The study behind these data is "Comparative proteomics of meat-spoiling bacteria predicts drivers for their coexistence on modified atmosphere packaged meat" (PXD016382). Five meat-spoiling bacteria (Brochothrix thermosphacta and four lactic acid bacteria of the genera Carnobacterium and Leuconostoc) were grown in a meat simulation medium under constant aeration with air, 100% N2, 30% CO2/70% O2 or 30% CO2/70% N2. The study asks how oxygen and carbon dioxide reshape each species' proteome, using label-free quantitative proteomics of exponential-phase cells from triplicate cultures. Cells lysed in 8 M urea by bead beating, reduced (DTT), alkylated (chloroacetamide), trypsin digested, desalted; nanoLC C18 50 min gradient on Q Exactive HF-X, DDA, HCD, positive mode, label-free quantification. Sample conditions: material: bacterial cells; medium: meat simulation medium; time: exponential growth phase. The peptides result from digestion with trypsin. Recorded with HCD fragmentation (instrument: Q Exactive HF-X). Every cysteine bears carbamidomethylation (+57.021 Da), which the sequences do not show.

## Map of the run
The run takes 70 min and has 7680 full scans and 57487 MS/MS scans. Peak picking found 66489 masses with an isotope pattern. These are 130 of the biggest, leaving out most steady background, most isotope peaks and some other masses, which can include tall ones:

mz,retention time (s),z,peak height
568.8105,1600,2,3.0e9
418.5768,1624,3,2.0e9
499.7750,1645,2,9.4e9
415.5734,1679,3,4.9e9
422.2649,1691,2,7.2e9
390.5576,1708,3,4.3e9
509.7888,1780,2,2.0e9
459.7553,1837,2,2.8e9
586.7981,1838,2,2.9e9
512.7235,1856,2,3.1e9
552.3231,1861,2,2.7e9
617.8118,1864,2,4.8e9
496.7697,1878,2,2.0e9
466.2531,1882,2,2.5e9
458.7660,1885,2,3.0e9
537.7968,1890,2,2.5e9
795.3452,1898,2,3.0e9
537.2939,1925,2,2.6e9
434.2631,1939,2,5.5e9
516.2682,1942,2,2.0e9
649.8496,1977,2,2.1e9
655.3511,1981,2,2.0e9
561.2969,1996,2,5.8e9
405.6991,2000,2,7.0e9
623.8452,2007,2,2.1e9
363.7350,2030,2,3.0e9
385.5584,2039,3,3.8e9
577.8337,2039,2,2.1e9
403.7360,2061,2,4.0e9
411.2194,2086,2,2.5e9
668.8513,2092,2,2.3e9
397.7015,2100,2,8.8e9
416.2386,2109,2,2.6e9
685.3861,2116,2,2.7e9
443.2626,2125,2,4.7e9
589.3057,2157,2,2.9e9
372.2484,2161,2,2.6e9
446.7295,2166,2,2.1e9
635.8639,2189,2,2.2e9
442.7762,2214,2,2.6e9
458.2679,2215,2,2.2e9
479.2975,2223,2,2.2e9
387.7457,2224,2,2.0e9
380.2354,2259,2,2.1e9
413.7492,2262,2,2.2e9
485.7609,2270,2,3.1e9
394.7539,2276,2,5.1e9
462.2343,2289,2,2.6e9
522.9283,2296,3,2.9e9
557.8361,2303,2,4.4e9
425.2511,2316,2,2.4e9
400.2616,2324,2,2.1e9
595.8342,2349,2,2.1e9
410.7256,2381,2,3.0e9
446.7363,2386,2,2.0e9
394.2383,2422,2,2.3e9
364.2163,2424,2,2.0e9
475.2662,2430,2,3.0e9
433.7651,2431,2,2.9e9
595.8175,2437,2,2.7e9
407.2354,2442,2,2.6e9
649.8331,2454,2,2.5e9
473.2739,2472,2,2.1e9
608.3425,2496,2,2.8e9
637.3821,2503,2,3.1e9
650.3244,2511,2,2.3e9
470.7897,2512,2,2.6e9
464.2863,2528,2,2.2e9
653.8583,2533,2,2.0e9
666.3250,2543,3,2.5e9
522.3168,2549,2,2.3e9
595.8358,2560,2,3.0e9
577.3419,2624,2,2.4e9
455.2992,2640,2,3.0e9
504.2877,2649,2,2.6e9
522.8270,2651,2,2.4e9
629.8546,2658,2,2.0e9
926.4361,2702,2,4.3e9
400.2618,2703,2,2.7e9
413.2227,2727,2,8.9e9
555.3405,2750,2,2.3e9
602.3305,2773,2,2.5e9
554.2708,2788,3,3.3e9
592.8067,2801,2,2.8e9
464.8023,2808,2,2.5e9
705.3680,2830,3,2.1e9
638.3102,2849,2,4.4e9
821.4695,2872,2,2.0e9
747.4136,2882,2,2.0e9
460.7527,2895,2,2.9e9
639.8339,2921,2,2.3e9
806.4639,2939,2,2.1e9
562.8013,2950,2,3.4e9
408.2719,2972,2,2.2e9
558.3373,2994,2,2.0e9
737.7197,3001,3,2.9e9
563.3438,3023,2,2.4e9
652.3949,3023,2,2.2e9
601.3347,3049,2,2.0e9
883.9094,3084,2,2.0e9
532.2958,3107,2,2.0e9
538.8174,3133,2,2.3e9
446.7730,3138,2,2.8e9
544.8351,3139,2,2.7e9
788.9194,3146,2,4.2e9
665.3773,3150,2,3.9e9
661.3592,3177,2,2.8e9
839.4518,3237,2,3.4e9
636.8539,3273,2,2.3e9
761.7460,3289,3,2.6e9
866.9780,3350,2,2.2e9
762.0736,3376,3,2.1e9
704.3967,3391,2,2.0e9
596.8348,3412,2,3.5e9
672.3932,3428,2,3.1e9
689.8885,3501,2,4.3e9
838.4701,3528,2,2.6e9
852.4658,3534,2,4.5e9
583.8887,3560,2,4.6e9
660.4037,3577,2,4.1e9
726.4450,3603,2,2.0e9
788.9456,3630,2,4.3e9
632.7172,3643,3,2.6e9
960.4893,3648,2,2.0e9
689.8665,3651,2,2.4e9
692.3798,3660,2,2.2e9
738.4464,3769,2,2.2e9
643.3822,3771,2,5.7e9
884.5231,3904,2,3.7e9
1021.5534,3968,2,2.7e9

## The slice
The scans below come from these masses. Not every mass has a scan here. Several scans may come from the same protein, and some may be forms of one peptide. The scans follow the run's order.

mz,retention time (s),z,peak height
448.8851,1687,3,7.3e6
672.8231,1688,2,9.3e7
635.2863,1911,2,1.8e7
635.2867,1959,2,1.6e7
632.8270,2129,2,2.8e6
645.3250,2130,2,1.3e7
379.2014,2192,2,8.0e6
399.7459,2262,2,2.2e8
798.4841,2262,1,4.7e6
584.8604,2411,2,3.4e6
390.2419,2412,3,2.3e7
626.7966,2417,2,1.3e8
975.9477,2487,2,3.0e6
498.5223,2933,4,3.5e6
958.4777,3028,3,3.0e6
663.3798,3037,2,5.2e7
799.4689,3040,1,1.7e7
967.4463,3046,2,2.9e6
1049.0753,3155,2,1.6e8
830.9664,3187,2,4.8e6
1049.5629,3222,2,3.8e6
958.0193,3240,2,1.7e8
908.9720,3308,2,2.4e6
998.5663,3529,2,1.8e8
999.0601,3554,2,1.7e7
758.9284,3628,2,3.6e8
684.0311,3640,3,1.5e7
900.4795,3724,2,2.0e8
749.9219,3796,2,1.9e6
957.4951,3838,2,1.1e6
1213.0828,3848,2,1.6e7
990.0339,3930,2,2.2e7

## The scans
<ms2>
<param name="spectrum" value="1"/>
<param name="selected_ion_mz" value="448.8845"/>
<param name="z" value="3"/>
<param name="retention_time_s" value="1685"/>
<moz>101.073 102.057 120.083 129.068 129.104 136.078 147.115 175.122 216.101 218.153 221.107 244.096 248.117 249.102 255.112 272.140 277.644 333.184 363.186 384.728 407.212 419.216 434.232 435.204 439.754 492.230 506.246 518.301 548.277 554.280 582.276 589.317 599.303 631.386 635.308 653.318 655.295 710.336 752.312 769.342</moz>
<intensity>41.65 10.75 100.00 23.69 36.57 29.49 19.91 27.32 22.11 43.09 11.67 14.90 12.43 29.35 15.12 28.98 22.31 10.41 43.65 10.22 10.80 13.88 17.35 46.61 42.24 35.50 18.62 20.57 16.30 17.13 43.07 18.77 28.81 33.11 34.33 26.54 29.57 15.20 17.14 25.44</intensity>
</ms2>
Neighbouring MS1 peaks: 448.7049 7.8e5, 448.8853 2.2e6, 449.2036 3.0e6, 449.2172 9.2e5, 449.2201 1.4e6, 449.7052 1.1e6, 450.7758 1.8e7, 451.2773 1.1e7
Peptide candidates:
#1 DRYFQSNTDAK	99%
Protein: Inosine-5'-monophosphate dehydrogenase (guaB, A0A1D2KFH5)
Peak labels: 101.07 immonium Q; 120.08 immonium F; 129.10 y1-H2O; 136.08 immonium Y; 147.12 y1; 218.15 y2; 255.11 b2-NH3; 272.14 b2; 333.18 y3; 407.21 a3; 434.23 y4; 435.20 b3; 548.28 y5; 554.28 a4; 582.28 b4; 635.31 y6; 710.34 b5
Probably co-isolated: GANYEGMR (2+, m/z 449.20): 129.07 b2; 175.12 y1; 363.19 y3; 492.23 y4; 655.30 y5; 769.34 y6

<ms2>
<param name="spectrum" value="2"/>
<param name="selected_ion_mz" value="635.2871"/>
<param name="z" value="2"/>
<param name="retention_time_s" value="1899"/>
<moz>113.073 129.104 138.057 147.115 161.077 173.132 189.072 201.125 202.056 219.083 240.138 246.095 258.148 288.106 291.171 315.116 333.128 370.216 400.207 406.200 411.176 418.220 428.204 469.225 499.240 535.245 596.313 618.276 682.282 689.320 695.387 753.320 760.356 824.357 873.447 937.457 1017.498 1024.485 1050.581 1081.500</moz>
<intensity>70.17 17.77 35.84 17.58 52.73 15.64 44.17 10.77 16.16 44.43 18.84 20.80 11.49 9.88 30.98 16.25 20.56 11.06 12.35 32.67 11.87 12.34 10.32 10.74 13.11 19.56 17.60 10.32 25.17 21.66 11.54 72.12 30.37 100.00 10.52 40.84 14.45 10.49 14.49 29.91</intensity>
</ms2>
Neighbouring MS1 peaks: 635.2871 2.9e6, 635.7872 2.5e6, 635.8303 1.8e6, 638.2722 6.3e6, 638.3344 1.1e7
Peptide candidates:
#1 GMGSLAAM[Oxidation]EN[Deamidated]GSK	99%
Protein: Inosine-5'-monophosphate dehydrogenase (guaB, A0A1D2KFH5)
Peak labels: 129.10 y1-H2O; 147.12 y1; 161.08 a2; 173.13 int(SL-CO); 189.07 b2; 201.13 int(SL); 219.08 int(AM[Oxidation]); 240.14 int(GSL-H2O); 246.10 b3; 258.15 int(GSL); 291.17 y3; 315.12 b4-H2O; 333.13 b4; 406.20 y4; 428.20 b5-H2O; 469.23 y9++; 499.24 b6-H2O; 535.25 y5; 682.28 y6; 689.32 y7-CH4SO; 753.32 y7; 760.36 y8-CH4SO; 824.36 y8; 873.45 y9-CH4SO; 1017.50 y11-CH4SO; 1024.49 y10; 1081.50 y11

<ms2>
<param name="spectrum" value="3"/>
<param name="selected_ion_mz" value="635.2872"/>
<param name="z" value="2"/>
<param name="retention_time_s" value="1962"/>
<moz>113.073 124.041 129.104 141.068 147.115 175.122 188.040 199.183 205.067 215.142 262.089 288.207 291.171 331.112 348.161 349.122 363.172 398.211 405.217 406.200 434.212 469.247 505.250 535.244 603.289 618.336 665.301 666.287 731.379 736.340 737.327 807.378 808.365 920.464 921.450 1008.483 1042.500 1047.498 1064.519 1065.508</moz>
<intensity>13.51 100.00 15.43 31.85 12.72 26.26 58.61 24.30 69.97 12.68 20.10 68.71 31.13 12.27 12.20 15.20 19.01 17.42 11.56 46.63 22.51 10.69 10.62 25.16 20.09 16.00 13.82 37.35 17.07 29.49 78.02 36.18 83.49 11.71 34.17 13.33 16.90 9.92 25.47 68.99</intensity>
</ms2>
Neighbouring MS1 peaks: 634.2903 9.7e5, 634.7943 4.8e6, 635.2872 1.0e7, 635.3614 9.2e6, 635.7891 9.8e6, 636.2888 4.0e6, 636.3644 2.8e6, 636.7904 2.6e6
Same precursor as scan 2. A modification may sit on another residue here, which would move the fragments between the two sites. The peaks in common include scan 2's y1, y3, y4 and y5.
Peptide candidates:
#1 GM[Oxidation]GSLAAMEN[Deamidated]GSK	98%
Protein: Inosine-5'-monophosphate dehydrogenase (guaB, A0A1D2KFH5)
Peak labels: 129.10 y1-H2O; 141.07 b2-CH4SO; 147.12 y1; 205.07 b2; 262.09 b3; 291.17 y3; 331.11 b4-H2O; 349.12 b4; 398.21 b5-CH4SO; 406.20 y4; 469.25 b6-CH4SO; 535.24 y5; 603.29 p-CH4SO++; 666.29 y6; 737.33 y7; 808.37 y8; 921.45 y9; 1008.48 y10; 1047.50 y11-H2O; 1065.51 y11

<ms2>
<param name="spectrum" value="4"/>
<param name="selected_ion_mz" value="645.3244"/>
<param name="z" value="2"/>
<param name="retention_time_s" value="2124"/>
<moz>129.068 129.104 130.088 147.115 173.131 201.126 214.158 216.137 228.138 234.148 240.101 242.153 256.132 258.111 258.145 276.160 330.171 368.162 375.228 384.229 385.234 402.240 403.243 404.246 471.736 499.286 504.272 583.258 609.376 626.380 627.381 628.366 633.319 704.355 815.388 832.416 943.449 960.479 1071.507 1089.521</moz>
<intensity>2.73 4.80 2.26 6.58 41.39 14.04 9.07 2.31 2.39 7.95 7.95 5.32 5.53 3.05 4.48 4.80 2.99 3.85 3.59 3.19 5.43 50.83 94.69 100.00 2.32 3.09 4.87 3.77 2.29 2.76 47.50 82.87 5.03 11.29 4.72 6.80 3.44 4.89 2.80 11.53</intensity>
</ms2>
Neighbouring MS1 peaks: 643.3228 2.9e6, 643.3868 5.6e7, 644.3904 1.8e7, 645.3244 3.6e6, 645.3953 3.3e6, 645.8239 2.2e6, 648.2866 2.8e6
Peptide candidates:
#1 SIEQQAEEVEK	99%
Protein: Inosine-5'-monophosphate dehydrogenase (guaB, A0A1D2KFH5)
Peak labels: 129.10 y1-H2O; 130.09 y1-NH3; 147.12 y1; 173.13 a2; 201.13 b2; 258.15 y2-H2O; 276.16 y2; 330.17 b3; 375.23 y3; 471.74 y8-H2O++; 504.27 y4; 633.32 y5; 704.36 y6; 815.39 y7-NH3; 832.42 y7; 943.45 y8-NH3; 960.48 y8; 1071.51 y9-H2O; 1089.52 y9

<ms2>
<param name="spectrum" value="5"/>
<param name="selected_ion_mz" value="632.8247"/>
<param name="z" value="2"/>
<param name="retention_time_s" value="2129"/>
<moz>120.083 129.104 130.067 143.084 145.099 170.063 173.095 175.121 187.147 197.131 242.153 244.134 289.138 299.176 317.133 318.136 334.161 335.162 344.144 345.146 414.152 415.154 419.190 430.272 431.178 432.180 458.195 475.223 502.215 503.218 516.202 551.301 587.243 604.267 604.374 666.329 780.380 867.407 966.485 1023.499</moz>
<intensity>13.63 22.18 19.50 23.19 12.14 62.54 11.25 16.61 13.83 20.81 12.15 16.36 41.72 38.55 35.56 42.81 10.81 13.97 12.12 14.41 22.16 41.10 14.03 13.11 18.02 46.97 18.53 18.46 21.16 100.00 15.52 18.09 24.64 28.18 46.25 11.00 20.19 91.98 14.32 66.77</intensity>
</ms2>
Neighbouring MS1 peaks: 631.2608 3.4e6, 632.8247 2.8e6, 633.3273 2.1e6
Peptide candidates:
#1 AAVGVSNDTFQR	99%
Protein: Inosine-5'-monophosphate dehydrogenase (guaB, A0A1D2KFH5)
Peak labels: 120.08 immonium F; 143.08 b2; 175.12 y1; 242.15 b3; 244.13 int(GVS); 299.18 b4; 551.30 y4; 666.33 y5; 780.38 y6; 867.41 y7; 966.49 y8; 1023.50 y9

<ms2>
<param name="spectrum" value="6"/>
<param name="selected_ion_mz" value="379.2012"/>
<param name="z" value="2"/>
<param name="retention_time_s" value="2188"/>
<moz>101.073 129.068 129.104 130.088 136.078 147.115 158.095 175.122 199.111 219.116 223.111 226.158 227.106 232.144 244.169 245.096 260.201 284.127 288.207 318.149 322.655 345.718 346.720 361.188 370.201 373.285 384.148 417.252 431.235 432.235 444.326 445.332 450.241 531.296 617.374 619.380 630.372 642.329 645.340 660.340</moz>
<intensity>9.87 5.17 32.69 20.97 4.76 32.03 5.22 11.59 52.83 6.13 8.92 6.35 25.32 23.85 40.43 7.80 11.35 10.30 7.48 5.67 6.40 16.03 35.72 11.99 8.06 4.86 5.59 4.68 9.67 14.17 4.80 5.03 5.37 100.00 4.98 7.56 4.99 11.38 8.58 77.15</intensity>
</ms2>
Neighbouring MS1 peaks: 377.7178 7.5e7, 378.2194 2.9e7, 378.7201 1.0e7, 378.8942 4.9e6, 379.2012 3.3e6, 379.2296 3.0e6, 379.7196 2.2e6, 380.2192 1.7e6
Peptide candidates:
#1 PEGIEGR	99%
Protein: Inosine-5'-monophosphate dehydrogenase (guaB, A0A1D2KFH5)
Peak labels: 158.10 y1-NH3; 175.12 y1; 199.11 a2; 227.11 b2; 232.14 y2; 284.13 b3; 361.19 y3; 531.30 y5; 642.33 y6-H2O; 660.34 y6

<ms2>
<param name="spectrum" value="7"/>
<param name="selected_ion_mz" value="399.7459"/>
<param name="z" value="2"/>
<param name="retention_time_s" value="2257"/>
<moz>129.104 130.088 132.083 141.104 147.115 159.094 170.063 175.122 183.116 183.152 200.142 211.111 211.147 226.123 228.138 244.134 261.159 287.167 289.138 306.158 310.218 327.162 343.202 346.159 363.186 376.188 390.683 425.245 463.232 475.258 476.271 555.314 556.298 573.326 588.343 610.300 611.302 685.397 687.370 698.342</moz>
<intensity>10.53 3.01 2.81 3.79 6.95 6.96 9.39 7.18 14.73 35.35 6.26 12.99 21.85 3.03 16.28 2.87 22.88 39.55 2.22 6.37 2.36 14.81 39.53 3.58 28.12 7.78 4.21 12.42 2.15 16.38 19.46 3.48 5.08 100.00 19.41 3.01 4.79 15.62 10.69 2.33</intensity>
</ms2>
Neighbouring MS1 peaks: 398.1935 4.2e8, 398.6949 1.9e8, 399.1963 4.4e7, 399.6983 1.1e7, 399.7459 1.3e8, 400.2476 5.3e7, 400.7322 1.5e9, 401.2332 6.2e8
Peptide candidates:
#1 LPLVDNK	99%
Protein: Inosine-5'-monophosphate dehydrogenase (guaB, A0A1D2KFH5)
Peak labels: 129.10 y1-H2O; 130.09 y1-NH3; 147.12 y1; 183.15 a2; 211.15 b2; 244.13 y2-NH3; 261.16 y2; 310.22 int(PLV); 343.20 y6++; 376.19 y3; 425.25 int(PLVD); 475.26 y4; 588.34 y5; 685.40 y6

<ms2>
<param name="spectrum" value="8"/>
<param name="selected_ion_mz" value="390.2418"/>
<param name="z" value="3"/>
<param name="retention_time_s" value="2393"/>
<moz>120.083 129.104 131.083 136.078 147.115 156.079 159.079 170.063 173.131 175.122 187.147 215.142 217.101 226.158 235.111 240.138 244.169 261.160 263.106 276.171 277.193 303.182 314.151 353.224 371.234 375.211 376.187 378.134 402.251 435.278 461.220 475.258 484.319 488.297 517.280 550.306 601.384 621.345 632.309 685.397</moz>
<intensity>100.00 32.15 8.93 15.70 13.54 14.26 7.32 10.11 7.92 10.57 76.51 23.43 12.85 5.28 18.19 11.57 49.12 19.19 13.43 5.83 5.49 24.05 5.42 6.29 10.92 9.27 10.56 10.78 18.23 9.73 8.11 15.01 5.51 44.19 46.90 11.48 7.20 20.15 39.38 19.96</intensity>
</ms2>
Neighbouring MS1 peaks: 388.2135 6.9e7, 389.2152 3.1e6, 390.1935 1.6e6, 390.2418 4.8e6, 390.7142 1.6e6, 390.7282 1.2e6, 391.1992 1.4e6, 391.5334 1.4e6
Against scan 7, this peptide measures about 370.23 Da heavier. Shared peaks include that scan's y1, y2, y3, y4 and y6.
Peptide candidates:
#1 IEKLPLVDNK	99%
Protein: Inosine-5'-monophosphate dehydrogenase (guaB, A0A1D2KFH5)
Peak labels: 129.10 y1-H2O; 131.08 y2++; 147.12 y1; 215.14 a2; 261.16 y2; 353.22 b3-H2O; 371.23 b3; 376.19 y3; 475.26 y4; 484.32 b4; 685.40 y6

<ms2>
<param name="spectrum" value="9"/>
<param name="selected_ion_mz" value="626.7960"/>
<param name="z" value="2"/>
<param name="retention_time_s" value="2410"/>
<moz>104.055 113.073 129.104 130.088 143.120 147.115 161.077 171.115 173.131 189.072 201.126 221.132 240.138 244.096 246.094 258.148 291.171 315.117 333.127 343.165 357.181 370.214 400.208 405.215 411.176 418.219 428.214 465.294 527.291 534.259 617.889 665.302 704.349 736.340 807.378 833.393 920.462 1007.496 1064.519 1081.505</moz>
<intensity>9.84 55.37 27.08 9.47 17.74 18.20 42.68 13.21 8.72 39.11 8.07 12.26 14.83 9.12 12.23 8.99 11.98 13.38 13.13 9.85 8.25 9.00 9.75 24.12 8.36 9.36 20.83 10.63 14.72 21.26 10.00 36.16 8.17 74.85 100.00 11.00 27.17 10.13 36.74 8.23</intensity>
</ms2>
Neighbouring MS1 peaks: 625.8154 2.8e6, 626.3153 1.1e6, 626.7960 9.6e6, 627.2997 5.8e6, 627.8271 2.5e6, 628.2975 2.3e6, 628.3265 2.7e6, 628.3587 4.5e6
Relative to scan 2, this peptide measures about 16.98 Da lighter. The peaks in common include scan 2's b2, b3, b4, y1 and y3. Shifted by that mass: scan 2's y6 to 665.30, y7 to 736.34, y8 to 807.38, y10 to 1007.50, y11 to 1064.52.
Peptide candidates:
#1 GMGSLAAMENGSK	99%
Protein: Inosine-5'-monophosphate dehydrogenase (guaB, A0A1D2KFH5)
Peak labels: 104.06 immonium M; 129.10 y1-H2O; 130.09 y1-NH3; 147.12 y1; 161.08 a2; 173.13 int(SL-CO); 189.07 b2; 201.13 int(SL); 240.14 int(GSL-H2O); 244.10 int(EN); 246.09 b3; 258.15 int(GSL); 291.17 y3; 315.12 b4-H2O; 333.13 b4; 405.22 y4; 534.26 y5; 665.30 y6; 736.34 y7; 807.38 y8; 920.46 y9; 1007.50 y10; 1064.52 y11

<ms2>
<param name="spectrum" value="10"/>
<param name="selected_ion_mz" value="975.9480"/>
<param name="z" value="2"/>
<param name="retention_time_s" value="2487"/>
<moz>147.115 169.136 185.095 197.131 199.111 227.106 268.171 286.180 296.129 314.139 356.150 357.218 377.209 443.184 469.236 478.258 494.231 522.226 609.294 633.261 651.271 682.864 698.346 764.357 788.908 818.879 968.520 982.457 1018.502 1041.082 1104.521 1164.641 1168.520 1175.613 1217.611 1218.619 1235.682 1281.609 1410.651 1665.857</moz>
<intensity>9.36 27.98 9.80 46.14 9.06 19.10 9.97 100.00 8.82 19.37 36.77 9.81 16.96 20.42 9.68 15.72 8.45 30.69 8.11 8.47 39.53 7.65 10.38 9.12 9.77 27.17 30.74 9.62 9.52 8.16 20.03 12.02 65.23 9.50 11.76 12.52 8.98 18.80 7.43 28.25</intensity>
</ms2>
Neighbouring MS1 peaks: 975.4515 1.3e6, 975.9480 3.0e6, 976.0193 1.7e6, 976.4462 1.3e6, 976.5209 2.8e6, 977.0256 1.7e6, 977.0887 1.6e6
Peptide candidates:
#1 EPSPEEIGEEM[Oxidation]DLTTEK picked at isotope +1	99%
Protein: RNA polymerase sigma factor SigA (sigA, A0A1D2LHL7)
Peak labels: 147.12 y1; 199.11 a2; 227.11 b2; 296.13 b3-H2O; 314.14 b3; 356.15 int(PEE); 377.21 y3; 443.18 int(SPEE); 469.24 int(PEEI); 478.26 y4; 522.23 b5-H2O; 651.27 b6-H2O; 764.36 b7-H2O; 818.88 y14++; 982.46 y8; 1104.52 y10-CH4SO; 1168.52 y10; 1217.61 y11-CH4SO; 1218.62 y11-CH4SO M+1; 1281.61 y11; 1410.65 y12

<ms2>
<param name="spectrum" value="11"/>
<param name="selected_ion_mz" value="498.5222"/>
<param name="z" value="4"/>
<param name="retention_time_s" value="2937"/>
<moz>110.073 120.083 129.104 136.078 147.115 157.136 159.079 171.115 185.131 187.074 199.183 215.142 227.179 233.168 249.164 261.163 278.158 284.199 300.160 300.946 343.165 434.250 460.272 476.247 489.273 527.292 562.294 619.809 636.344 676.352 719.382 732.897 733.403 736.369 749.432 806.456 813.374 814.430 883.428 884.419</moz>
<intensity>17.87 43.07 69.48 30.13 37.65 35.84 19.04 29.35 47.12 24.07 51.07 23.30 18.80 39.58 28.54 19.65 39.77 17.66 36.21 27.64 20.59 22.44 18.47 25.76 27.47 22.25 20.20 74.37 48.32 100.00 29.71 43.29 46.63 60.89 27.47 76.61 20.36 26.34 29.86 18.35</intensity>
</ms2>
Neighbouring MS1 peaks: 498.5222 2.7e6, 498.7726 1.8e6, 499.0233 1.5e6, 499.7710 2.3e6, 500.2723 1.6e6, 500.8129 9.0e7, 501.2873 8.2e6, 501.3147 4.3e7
Peptide candidates:
#1 AGVDALIIDTAHGHSVGVMK	99%
Protein: Inosine-5'-monophosphate dehydrogenase (guaB, A0A1D2KFH5)
Peak labels: 110.07 immonium H; 129.10 y1-H2O; 147.12 y1; 278.16 y2; 300.16 int(DAL); 343.17 b4; 434.25 y4; 476.25 y9++; 527.29 b6; 562.29 y11++; 619.81 y12++; 676.35 y13++; 732.90 y14++; 733.40 y14++ M+1; 814.43 y8

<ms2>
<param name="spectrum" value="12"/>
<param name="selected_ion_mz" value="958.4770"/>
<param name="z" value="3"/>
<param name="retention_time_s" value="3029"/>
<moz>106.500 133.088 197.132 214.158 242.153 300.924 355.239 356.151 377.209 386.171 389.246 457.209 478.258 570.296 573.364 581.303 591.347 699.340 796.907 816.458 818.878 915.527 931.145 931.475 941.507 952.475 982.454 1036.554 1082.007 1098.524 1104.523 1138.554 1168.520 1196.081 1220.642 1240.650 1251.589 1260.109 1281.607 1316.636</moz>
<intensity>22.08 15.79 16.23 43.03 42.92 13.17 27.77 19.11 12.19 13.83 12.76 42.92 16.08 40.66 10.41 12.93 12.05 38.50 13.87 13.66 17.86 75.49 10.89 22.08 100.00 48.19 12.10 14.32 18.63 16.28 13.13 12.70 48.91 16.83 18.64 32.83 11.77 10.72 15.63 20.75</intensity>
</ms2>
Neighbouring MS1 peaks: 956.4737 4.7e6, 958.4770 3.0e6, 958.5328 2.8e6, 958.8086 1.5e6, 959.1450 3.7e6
Peptide candidates:
#1 QLLQDLGREPSPEEIGEEM[Oxidation]DLTTEK	90%
Protein: RNA polymerase sigma factor SigA (sigA, A0A1D2LHL7)
Peak labels: 214.16 a2; 242.15 b2; 355.24 b3; 356.15 int(PEE); 377.21 y3; 478.26 y4; 581.30 b5-NH3; 591.35 y5; 796.91 b14++; 818.88 y14++; 952.48 p-H2O+++; 982.45 y8; 1036.55 b9-NH3; 1082.01 y19++; 1104.52 y10-CH4SO; 1138.55 y20++; 1168.52 y10; 1220.64 b11-NH3; 1251.59 y22-NH3++; 1281.61 y11; 1316.64 y23++

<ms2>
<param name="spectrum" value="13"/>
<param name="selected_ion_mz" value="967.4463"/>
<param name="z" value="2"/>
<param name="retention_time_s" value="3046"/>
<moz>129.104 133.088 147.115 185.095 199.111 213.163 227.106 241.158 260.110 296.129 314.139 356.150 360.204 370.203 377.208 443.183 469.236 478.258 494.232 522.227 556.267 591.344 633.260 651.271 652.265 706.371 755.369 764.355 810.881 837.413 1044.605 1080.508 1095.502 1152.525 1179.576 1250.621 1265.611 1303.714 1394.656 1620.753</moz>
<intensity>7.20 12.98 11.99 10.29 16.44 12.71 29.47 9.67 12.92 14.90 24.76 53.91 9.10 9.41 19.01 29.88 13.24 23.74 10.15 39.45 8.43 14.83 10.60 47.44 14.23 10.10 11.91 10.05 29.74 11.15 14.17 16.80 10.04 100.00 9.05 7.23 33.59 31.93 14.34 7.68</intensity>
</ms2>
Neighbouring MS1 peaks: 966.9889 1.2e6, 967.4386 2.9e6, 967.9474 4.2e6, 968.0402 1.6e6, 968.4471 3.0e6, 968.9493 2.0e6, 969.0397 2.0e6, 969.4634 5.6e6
Against scan 12, the neutral mass is about 939.53 Da lighter. The peaks in common include scan 12's y3, y4 and y5.
Peptide candidates:
#1 EPSPEEIGEEMDLTTEK	99%
Protein: RNA polymerase sigma factor SigA (sigA, A0A1D2LHL7)
Peak labels: 129.10 y1-H2O; 147.12 y1; 185.10 int(PS); 199.11 a2; 227.11 b2; 296.13 b3-H2O; 314.14 b3; 356.15 int(PEE); 377.21 y3; 443.18 int(SPEE); 469.24 int(PEEI); 478.26 y4; 522.23 b5-H2O; 591.34 y5; 651.27 b6-H2O; 706.37 y6; 764.36 b7-H2O; 810.88 y14++; 837.41 y7; 1095.50 y9; 1152.53 y10; 1265.61 y11; 1394.66 y12; 1620.75 y14

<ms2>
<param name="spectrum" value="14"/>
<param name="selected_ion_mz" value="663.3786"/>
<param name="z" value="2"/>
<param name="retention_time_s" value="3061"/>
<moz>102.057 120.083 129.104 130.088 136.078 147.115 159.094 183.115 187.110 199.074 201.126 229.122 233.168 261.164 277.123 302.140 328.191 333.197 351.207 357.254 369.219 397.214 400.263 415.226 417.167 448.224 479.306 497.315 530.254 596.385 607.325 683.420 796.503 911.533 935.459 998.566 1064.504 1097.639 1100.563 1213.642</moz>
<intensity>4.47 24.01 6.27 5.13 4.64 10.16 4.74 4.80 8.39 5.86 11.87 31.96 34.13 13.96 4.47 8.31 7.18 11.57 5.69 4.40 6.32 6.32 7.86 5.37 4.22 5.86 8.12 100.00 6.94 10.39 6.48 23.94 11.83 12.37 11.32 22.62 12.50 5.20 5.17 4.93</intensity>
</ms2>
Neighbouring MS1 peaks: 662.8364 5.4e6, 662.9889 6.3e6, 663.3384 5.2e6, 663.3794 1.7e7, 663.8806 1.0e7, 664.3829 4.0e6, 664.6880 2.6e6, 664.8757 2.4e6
Peptide candidates:
#1 LDVSDLSVPPGVK	99%
Protein: RNA polymerase sigma factor SigA (sigA, A0A1D2LHL7)
Peak labels: 129.10 y1-H2O; 130.09 y1-NH3; 147.12 y1; 187.11 int(VS); 201.13 a2; 229.12 b2; 302.14 int(DVS); 328.19 b3; 351.21 int(VPPG); 397.21 b4-H2O; 400.26 y4; 415.23 b4; 417.17 int(DVSD); 497.32 y5; 530.25 b5; 596.39 y6; 683.42 y7; 796.50 y8; 911.53 y9; 998.57 y10; 1097.64 y11

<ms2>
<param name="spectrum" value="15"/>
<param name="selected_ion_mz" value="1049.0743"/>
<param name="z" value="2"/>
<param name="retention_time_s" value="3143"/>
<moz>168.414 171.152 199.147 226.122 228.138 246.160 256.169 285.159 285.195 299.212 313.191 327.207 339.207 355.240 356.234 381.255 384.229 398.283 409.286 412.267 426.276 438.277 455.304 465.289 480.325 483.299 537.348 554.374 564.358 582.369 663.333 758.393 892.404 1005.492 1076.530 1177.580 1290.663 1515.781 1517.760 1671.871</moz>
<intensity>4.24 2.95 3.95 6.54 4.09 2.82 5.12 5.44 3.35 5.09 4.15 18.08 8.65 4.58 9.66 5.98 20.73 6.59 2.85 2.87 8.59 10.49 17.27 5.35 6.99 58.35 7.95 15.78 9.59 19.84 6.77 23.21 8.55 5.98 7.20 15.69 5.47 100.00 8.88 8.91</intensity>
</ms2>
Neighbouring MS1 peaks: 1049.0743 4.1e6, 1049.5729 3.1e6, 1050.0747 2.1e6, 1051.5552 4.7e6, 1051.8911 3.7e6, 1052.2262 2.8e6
Peptide candidates:
#1 VVAGVGVPQITAINDCASVAR	98%
Protein: Inosine-5'-monophosphate dehydrogenase (guaB, A0A1D2KFH5)
Peak labels: 171.15 a2; 199.15 b2; 226.12 int(PQ); 228.14 int(IN); 246.16 y2; 256.17 int(VGV); 285.16 int(AGVG); 299.21 a4; 313.19 int(GVGV); 327.21 b4; 339.21 int(PQI); 398.28 a5; 426.28 b5; 438.28 int(VPQI); 455.30 a6; 465.29 b6-H2O; 483.30 b6; 554.37 a7; 564.36 b7-H2O; 582.37 b7; 663.33 y6; 758.39 y14++; 892.40 y8; 1005.49 y9; 1076.53 y10; 1177.58 y11; 1290.66 y12; 1515.78 y14; 1671.87 y16

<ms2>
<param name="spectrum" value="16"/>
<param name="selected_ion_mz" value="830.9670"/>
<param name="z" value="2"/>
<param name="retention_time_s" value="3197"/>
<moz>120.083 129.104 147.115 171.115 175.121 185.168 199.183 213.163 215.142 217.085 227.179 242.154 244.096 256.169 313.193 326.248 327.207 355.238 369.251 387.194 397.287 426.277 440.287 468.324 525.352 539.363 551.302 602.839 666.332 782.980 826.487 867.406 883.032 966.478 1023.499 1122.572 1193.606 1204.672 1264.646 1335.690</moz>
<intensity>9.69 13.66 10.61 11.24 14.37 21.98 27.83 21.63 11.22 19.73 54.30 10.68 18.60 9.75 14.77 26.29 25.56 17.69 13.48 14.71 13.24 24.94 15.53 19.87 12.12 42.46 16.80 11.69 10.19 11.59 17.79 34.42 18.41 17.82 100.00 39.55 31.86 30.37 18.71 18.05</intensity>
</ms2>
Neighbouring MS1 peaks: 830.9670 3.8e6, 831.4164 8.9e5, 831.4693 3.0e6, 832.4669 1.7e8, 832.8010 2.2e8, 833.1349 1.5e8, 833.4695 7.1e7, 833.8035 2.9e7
Against scan 5, the neutral mass is about 396.28 Da heavier. Shared peaks include that scan's y1, y4, y5, y7, y8 and y9. Moved by the same mass: that scan's b2 to 539.36 (b6 here).
Peptide candidates:
#1 LLVAAAVGVSNDTFQR	99%
Protein: Inosine-5'-monophosphate dehydrogenase (guaB, A0A1D2KFH5)
Peak labels: 120.08 immonium F; 171.12 int(VA); 175.12 y1; 185.17 int(LV-CO); 199.18 a2; 213.16 int(LV); 217.09 int(DT); 227.18 b2; 242.15 int(VAA); 256.17 int(VGV); 313.19 int(VAAA); 326.25 b3; 327.21 int(AVGV); 355.24 int(LVAA); 397.29 b4; 468.32 b5; 539.36 b6; 551.30 y4; 666.33 y5; 867.41 y7; 966.48 y8; 1023.50 y9; 1122.57 y10; 1193.61 y11; 1264.65 y12; 1335.69 y13

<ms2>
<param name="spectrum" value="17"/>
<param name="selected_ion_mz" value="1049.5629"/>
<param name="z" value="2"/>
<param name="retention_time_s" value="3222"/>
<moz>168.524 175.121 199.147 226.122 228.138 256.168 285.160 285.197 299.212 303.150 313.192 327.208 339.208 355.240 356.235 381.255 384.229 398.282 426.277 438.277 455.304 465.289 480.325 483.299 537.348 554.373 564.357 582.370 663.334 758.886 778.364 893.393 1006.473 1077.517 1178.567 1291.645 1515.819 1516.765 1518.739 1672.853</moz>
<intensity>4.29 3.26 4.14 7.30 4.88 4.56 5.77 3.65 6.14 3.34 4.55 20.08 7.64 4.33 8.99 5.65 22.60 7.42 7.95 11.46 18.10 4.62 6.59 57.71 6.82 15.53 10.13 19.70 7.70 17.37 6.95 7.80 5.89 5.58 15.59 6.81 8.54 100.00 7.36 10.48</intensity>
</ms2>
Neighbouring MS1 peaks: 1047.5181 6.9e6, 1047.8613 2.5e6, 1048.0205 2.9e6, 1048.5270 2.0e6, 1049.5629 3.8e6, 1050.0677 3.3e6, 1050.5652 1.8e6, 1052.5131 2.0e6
Against scan 15, this peptide measures about 0.98 Da heavier. Recurring here: scan 15's b2, b4, b5, b6, b7 and y6. Shifted by that mass: scan 15's y8 to 893.39, y9 to 1006.47, y10 to 1077.52, y11 to 1178.57, y12 to 1291.65.
Peptide candidates:
#1 VVAGVGVPQITAIN[Deamidated]DCASVAR	98%
Protein: Inosine-5'-monophosphate dehydrogenase (guaB, A0A1D2KFH5)
Peak labels: 175.12 y1; 199.15 b2; 226.12 int(PQ); 228.14 int(VAG); 256.17 int(VGV); 285.16 int(AGVG); 299.21 a4; 313.19 int(GVGV); 327.21 b4; 339.21 int(PQI); 398.28 a5; 426.28 b5; 438.28 int(VPQI); 455.30 a6; 465.29 b6-H2O; 483.30 b6; 554.37 a7; 564.36 b7-H2O; 582.37 b7; 663.33 y6; 758.89 y14++; 778.36 y7; 893.39 y8; 1006.47 y9; 1077.52 y10; 1178.57 y11; 1291.65 y12; 1516.77 y14; 1672.85 y16

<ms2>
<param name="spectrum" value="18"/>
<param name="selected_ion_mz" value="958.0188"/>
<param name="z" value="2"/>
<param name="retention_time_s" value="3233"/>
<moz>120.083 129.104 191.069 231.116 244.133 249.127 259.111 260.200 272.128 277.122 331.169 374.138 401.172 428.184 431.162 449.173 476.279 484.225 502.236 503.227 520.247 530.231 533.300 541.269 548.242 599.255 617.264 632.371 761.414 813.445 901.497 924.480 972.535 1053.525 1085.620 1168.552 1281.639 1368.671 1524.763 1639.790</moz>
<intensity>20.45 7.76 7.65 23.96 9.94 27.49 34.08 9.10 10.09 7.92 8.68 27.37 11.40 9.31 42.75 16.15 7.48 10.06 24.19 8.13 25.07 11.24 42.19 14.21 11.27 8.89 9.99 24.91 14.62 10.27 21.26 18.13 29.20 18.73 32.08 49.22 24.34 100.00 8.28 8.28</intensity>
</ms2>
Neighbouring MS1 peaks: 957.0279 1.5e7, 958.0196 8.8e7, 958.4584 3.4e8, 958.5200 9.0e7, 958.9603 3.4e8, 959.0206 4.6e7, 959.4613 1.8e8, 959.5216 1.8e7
Peptide candidates:
#1 AAFPDTNIIAGNVATAAAAR	90%
Protein: Inosine-5'-monophosphate dehydrogenase (guaB, A0A1D2KFH5)
Peak labels: 120.08 immonium F; 244.13 int(ATA); 428.18 int(PDTN); 484.23 b5-H2O; 502.24 b5; 541.27 int(PDTNI); 813.45 y17++; 901.50 y10; 972.54 y11; 1085.62 y12
Probably co-isolated: EFDGVSLDEYEVGSEIK (2+, m/z 958.45): 260.20 y2; 277.12 b2; 449.17 b4; 476.28 y4; 533.30 y5; 548.24 b5; 632.37 y6; 761.41 y7; 924.48 y8; 1053.53 y9; 1168.55 y10; 1281.64 y11; 1368.67 y12; 1524.76 y14; 1639.79 y15

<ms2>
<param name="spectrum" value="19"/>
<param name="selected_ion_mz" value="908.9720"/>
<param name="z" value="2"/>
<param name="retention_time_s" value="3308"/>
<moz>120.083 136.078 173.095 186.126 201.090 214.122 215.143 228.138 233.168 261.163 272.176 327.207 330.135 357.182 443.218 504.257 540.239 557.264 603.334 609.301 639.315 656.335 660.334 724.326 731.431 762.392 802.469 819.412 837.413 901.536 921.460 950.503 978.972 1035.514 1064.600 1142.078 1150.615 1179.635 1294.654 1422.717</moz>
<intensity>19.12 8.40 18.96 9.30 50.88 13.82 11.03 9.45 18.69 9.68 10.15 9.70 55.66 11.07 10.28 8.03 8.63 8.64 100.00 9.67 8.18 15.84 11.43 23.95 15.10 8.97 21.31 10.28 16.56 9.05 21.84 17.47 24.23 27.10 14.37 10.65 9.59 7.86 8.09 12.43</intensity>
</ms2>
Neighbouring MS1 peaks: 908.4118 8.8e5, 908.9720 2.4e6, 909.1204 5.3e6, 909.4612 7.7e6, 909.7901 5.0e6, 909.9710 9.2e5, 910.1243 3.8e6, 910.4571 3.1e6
Peptide candidates:
#1 FIQDYSILIN[Deamidated]DVM[Oxidation]TK	99%
Protein: Inosine-5'-monophosphate dehydrogenase (guaB, A0A1D2KFH5)
Peak labels: 120.08 immonium F; 136.08 immonium Y; 233.17 a2; 261.16 b2; 330.14 int(N[Deamidated]DV); 357.18 int(IQD); 443.22 int(IN[Deamidated]DV); 504.26 b4; 609.30 y5; 724.33 y6; 819.41 y7-H2O; 837.41 y7; 950.50 y8; 1150.62 y10; 1422.72 b12

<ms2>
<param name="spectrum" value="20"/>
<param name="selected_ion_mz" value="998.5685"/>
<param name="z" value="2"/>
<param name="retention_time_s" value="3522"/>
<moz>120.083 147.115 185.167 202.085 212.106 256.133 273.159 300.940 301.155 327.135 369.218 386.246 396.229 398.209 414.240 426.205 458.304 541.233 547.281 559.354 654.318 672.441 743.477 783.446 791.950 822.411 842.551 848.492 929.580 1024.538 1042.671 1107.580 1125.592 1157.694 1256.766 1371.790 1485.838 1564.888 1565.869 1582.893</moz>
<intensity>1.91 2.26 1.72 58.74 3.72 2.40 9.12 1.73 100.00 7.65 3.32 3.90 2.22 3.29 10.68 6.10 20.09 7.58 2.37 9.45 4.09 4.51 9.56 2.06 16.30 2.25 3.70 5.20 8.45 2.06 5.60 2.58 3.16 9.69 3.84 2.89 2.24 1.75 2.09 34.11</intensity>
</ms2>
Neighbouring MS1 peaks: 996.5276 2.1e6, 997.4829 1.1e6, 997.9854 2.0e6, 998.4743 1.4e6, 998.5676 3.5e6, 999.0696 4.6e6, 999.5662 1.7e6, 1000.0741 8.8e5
Peptide candidates:
#1 SNVLPNDVDLSVALTPTLK	99%
Protein: Inosine-5'-monophosphate dehydrogenase (guaB, A0A1D2KFH5)
Peak labels: 147.12 y1; 202.09 b2; 212.11 int(PN); 273.16 a3; 301.16 b3; 327.14 int(PND); 386.25 a4; 396.23 b4-H2O; 414.24 b4; 426.21 int(PNDV); 458.30 y4; 541.23 int(PNDVD); 559.35 y5; 654.32 int(PNDVDL); 672.44 y6; 743.48 y7; 791.95 y15++; 822.41 b8-NH3; 842.55 y8; 848.49 y16++; 929.58 y9; 1042.67 y10; 1157.69 y11; 1256.77 y12; 1371.79 y13; 1485.84 y14; 1564.89 y15-H2O; 1565.87 y15-NH3; 1582.89 y15

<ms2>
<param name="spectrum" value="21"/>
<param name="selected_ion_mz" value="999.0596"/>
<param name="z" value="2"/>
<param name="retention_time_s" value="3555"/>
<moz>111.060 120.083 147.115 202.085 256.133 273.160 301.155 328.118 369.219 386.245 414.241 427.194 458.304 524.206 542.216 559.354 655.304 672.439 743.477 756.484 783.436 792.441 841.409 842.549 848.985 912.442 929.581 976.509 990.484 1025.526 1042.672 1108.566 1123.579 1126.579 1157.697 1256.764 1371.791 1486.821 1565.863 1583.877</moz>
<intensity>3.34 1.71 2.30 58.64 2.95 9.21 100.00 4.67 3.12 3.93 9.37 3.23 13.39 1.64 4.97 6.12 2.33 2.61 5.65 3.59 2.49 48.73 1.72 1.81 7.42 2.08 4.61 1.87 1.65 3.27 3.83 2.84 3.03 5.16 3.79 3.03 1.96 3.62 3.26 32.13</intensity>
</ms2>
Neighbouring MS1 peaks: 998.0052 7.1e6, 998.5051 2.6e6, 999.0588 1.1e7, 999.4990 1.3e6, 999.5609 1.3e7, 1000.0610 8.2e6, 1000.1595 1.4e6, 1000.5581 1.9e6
Compared with scan 20, this peptide measures about 0.98 Da heavier. The peaks in common include that scan's y6, y7, y8, y9, y10, y11, y12 and y13. Moved by the same mass, divided by the ion's charge: that scan's y14 to 1486.82, y15 to 1583.88, y15++ to 792.44, y16++ to 848.99.
Peptide candidates:
#1 SNVLPN[Deamidated]DVDLSVALTPTLK	99%
Protein: Inosine-5'-monophosphate dehydrogenase (guaB, A0A1D2KFH5)
Peak labels: 147.12 y1; 202.09 b2; 273.16 a3; 301.16 b3; 328.12 int(PN[Deamidated]D); 386.25 a4; 414.24 b4; 458.30 y4; 542.22 int(PN[Deamidated]DVD); 559.35 y5; 655.30 int(PN[Deamidated]DVDL); 672.44 y6; 743.48 y7; 783.44 y15-H2O++; 792.44 y15++; 842.55 y8; 848.99 y16++; 929.58 y9; 1042.67 y10; 1157.70 y11; 1256.76 y12; 1371.79 y13; 1486.82 y14; 1565.86 y15-H2O; 1583.88 y15

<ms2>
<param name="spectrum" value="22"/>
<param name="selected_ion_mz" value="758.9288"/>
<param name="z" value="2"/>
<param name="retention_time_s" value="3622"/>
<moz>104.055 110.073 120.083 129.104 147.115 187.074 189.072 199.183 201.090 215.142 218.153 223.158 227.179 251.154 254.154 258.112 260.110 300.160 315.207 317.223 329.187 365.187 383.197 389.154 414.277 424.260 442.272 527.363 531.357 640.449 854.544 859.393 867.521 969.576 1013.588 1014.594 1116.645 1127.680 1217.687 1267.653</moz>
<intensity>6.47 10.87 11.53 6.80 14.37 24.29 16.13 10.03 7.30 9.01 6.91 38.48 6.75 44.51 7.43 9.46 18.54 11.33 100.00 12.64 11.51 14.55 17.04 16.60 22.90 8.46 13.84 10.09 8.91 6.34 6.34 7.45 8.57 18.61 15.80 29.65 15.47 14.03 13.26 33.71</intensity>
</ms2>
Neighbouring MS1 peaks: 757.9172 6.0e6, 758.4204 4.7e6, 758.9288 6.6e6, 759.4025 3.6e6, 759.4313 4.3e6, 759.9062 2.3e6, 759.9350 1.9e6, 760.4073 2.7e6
Peptide candidates:
#1 EGLTFDDVLLVPAK	99%
Protein: Inosine-5'-monophosphate dehydrogenase (guaB, A0A1D2KFH5)
Peak labels: 120.08 immonium F; 129.10 y1-H2O; 147.12 y1; 187.07 b2; 199.18 int(LL-CO); 215.14 int(LT); 218.15 y2; 227.18 int(LL); 300.16 b3; 315.21 y3; 383.20 b4-H2O; 414.28 y4; 527.36 y5; 640.45 y6; 854.54 y8; 859.39 b8-H2O; 969.58 y9; 1116.65 y10; 1217.69 y11

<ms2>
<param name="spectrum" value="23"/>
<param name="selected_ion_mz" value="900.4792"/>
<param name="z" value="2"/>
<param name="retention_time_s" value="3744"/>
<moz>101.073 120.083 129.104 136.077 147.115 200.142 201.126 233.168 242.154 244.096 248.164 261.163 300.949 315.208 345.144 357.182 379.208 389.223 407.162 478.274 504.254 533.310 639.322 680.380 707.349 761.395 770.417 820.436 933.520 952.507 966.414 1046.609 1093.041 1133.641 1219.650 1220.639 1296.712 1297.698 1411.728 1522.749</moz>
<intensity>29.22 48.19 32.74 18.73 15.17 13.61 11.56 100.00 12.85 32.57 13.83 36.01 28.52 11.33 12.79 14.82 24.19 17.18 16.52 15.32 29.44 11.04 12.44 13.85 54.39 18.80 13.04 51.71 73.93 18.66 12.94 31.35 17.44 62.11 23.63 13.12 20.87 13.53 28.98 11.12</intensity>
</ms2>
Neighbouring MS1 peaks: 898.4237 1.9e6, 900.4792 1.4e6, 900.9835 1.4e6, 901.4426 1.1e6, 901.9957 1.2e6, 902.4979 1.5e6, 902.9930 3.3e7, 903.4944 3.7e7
Against scan 19, the neutral mass is about 16.99 Da lighter. The peaks in common include scan 19's b2 and b4. Moved by the same mass: that scan's y6 to 707.35, y7 to 820.44, y8 to 933.52, y10 to 1133.64.
Peptide candidates:
#1 FIQDYSILINDVMTK	99%
Protein: Inosine-5'-monophosphate dehydrogenase (guaB, A0A1D2KFH5)
Peak labels: 101.07 immonium Q; 120.08 immonium F; 129.10 y1-H2O; 136.08 immonium Y; 147.12 y1; 201.13 int(SI); 233.17 a2; 242.15 int(IQ); 244.10 int(QD); 248.16 y2; 261.16 b2; 357.18 int(IQD); 379.21 y3; 389.22 b3; 407.16 int(QDY); 478.27 y4; 504.25 b4; 707.35 y6; 761.40 y13-H2O++; 820.44 y7; 933.52 y8; 1046.61 y9; 1133.64 y10; 1296.71 y11; 1411.73 y12; 1522.75 y13-NH3

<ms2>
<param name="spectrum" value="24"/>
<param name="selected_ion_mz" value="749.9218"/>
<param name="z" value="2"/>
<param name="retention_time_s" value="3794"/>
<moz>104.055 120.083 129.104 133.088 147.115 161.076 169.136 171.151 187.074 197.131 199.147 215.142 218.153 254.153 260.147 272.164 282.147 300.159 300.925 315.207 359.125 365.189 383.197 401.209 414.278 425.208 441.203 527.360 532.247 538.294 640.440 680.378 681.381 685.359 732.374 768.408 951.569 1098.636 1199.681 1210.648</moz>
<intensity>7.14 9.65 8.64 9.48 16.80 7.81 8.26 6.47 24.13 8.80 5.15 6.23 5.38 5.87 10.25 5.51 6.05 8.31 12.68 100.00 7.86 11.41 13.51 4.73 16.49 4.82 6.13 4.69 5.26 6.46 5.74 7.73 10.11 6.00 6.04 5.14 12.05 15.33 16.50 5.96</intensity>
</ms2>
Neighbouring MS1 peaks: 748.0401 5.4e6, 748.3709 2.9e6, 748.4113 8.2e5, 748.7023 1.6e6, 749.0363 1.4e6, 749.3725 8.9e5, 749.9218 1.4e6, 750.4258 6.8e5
Peptide candidates:
#1 EGLTFD[Dehydrated]DVLLVPAK	45%
#2 EGLTFDD[Dehydrated]VLLVPAK	45%
Protein: Inosine-5'-monophosphate dehydrogenase (guaB, A0A1D2KFH5)
Peak labels for the leading candidate: 120.08 immonium F; 129.10 y1-H2O; 147.12 y1; 169.14 int(VP-CO); 187.07 b2; 197.13 int(VP); 215.14 int(LT); 218.15 y2; 272.16 a3; 282.15 b3-H2O; 300.16 b3; 315.21 y3; 383.20 b4-H2O; 401.21 b4; 414.28 y4; 425.21 int(D[Dehydrated]DVL); 527.36 y5; 951.57 y9; 1098.64 y10; 1199.68 y11

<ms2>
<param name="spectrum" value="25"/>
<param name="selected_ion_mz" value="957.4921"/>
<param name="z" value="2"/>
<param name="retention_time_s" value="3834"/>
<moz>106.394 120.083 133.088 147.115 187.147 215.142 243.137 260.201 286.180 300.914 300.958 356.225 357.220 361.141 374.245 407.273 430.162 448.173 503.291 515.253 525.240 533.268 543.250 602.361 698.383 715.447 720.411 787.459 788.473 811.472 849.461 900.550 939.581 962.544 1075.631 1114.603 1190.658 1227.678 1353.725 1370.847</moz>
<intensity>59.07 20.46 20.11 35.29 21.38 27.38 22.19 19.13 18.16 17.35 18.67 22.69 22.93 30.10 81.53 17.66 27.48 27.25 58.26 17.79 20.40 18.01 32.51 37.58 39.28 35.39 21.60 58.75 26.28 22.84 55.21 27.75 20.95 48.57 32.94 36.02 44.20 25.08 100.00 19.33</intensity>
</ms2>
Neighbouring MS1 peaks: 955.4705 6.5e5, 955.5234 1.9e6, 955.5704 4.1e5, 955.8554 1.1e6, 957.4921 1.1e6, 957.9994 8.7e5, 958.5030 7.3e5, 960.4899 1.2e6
Peptide candidates:
#1 TGSDSIYDLIENAQFIK	99%
Protein: Inosine-5'-monophosphate dehydrogenase (guaB, A0A1D2KFH5)
Peak labels: 120.08 immonium F; 147.12 y1; 260.20 y2; 356.23 int(LIE); 361.14 b4; 407.27 y3; 430.16 b5-H2O; 448.17 b5; 543.25 b6-H2O; 720.41 y6; 849.46 y7; 962.54 y8; 1075.63 y9; 1190.66 y10; 1353.73 y11

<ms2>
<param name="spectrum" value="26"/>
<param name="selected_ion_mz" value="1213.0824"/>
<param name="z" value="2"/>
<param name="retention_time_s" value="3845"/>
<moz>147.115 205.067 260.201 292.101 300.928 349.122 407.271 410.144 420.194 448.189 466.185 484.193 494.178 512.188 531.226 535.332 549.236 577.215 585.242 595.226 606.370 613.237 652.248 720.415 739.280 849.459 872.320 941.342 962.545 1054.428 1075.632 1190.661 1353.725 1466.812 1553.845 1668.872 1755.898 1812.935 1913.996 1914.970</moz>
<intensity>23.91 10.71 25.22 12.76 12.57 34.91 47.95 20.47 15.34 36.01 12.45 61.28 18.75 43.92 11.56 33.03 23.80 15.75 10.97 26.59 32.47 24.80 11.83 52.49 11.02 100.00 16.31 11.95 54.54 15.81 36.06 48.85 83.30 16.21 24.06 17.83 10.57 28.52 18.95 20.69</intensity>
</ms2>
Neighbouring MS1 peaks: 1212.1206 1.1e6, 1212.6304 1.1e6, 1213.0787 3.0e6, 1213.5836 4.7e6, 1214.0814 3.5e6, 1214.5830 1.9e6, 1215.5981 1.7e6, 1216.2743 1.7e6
Relative to scan 25, this peptide measures about 511.18 Da heavier. Recurring here: scan 25's y2, y3, y6, y7, y8, y9, y10 and y11. Shifted by that mass: that scan's b4 to 872.32 (b9 here).
Peptide candidates:
#1 SGM[Oxidation]GYTGSDSIYDLIENAQFIK	99%
Protein: Inosine-5'-monophosphate dehydrogenase (guaB, A0A1D2KFH5)
Peak labels: 147.12 y1; 205.07 int(GM[Oxidation]); 260.20 y2; 292.10 b3; 349.12 b4; 407.27 y3; 448.19 b5-CH4SO; 484.19 a5; 494.18 b5-H2O; 512.19 b5; 535.33 y4; 549.24 b6-CH4SO; 585.24 a6; 595.23 b6-H2O; 606.37 y5; 613.24 b6; 652.25 b7-H2O; 720.42 y6; 739.28 b8-H2O; 849.46 y7; 872.32 b9; 941.34 b10-H2O; 962.55 y8; 1054.43 b11-H2O; 1075.63 y9; 1190.66 y10; 1353.73 y11; 1466.81 y12; 1553.85 y13; 1668.87 y14; 1755.90 y15; 1812.94 y16

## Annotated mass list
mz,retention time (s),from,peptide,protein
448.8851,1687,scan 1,DRYFQSNTDAK,guaB
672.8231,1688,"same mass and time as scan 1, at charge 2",DRYFQSNTDAK,guaB
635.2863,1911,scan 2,GMGSLAAM[Oxidation]EN[Deamidated]GSK,guaB
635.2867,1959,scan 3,GM[Oxidation]GSLAAMEN[Deamidated]GSK,guaB
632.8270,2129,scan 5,AAVGVSNDTFQR,guaB
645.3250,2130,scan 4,SIEQQAEEVEK,guaB
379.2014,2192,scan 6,PEGIEGR,guaB
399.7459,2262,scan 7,LPLVDNK,guaB
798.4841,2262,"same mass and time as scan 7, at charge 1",LPLVDNK,guaB
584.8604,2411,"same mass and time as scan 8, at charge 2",IEKLPLVDNK,guaB
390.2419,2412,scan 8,IEKLPLVDNK,guaB
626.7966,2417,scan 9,GMGSLAAMENGSK,guaB
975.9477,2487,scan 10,EPSPEEIGEEM[Oxidation]DLTTEK picked at isotope +1,sigA
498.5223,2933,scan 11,AGVDALIIDTAHGHSVGVMK,guaB
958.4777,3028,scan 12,QLLQDLGREPSPEEIGEEM[Oxidation]DLTTEK,sigA
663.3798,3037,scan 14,LDVSDLSVPPGVK,sigA
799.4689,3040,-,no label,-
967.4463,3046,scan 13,EPSPEEIGEEMDLTTEK,sigA
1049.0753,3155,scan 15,VVAGVGVPQITAINDCASVAR,guaB
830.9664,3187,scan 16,LLVAAAVGVSNDTFQR,guaB
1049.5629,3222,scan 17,VVAGVGVPQITAIN[Deamidated]DCASVAR,guaB
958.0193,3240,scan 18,AAFPDTNIIAGNVATAAAAR,guaB
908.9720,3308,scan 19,FIQDYSILIN[Deamidated]DVM[Oxidation]TK,guaB
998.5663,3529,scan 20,SNVLPNDVDLSVALTPTLK,guaB
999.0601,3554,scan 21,SNVLPN[Deamidated]DVDLSVALTPTLK,guaB
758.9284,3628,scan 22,EGLTFDDVLLVPAK,guaB
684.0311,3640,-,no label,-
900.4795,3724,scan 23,FIQDYSILINDVMTK,guaB
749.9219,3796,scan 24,EGLTFD[Dehydrated]DVLLVPAK (site uncertain),guaB
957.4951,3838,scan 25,TGSDSIYDLIENAQFIK,guaB
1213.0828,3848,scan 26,SGM[Oxidation]GYTGSDSIYDLIENAQFIK,guaB
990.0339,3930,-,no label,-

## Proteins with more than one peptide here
- Scans 1, 2, 3, 4, 5, 6, 7, 8, 9, 11, 15, 16, 17, 18, 19, 20, 21, 22, 23, 24, 25 and 26: 16 peptides of Inosine-5'-monophosphate dehydrogenase (guaB, A0A1D2KFH5). These scans cover residues 9-41, 77-87, 145-159, 183-192, 221-236, 243-262, 269-288, 312-332, 390-413, 417-423 and 443-464 of its 491 residues.
- Scans 10, 12, 13 and 14: 3 peptides of RNA polymerase sigma factor SigA (sigA, A0A1D2LHL7). These scans cover residues 76-88 and 219-243 of its 362 residues.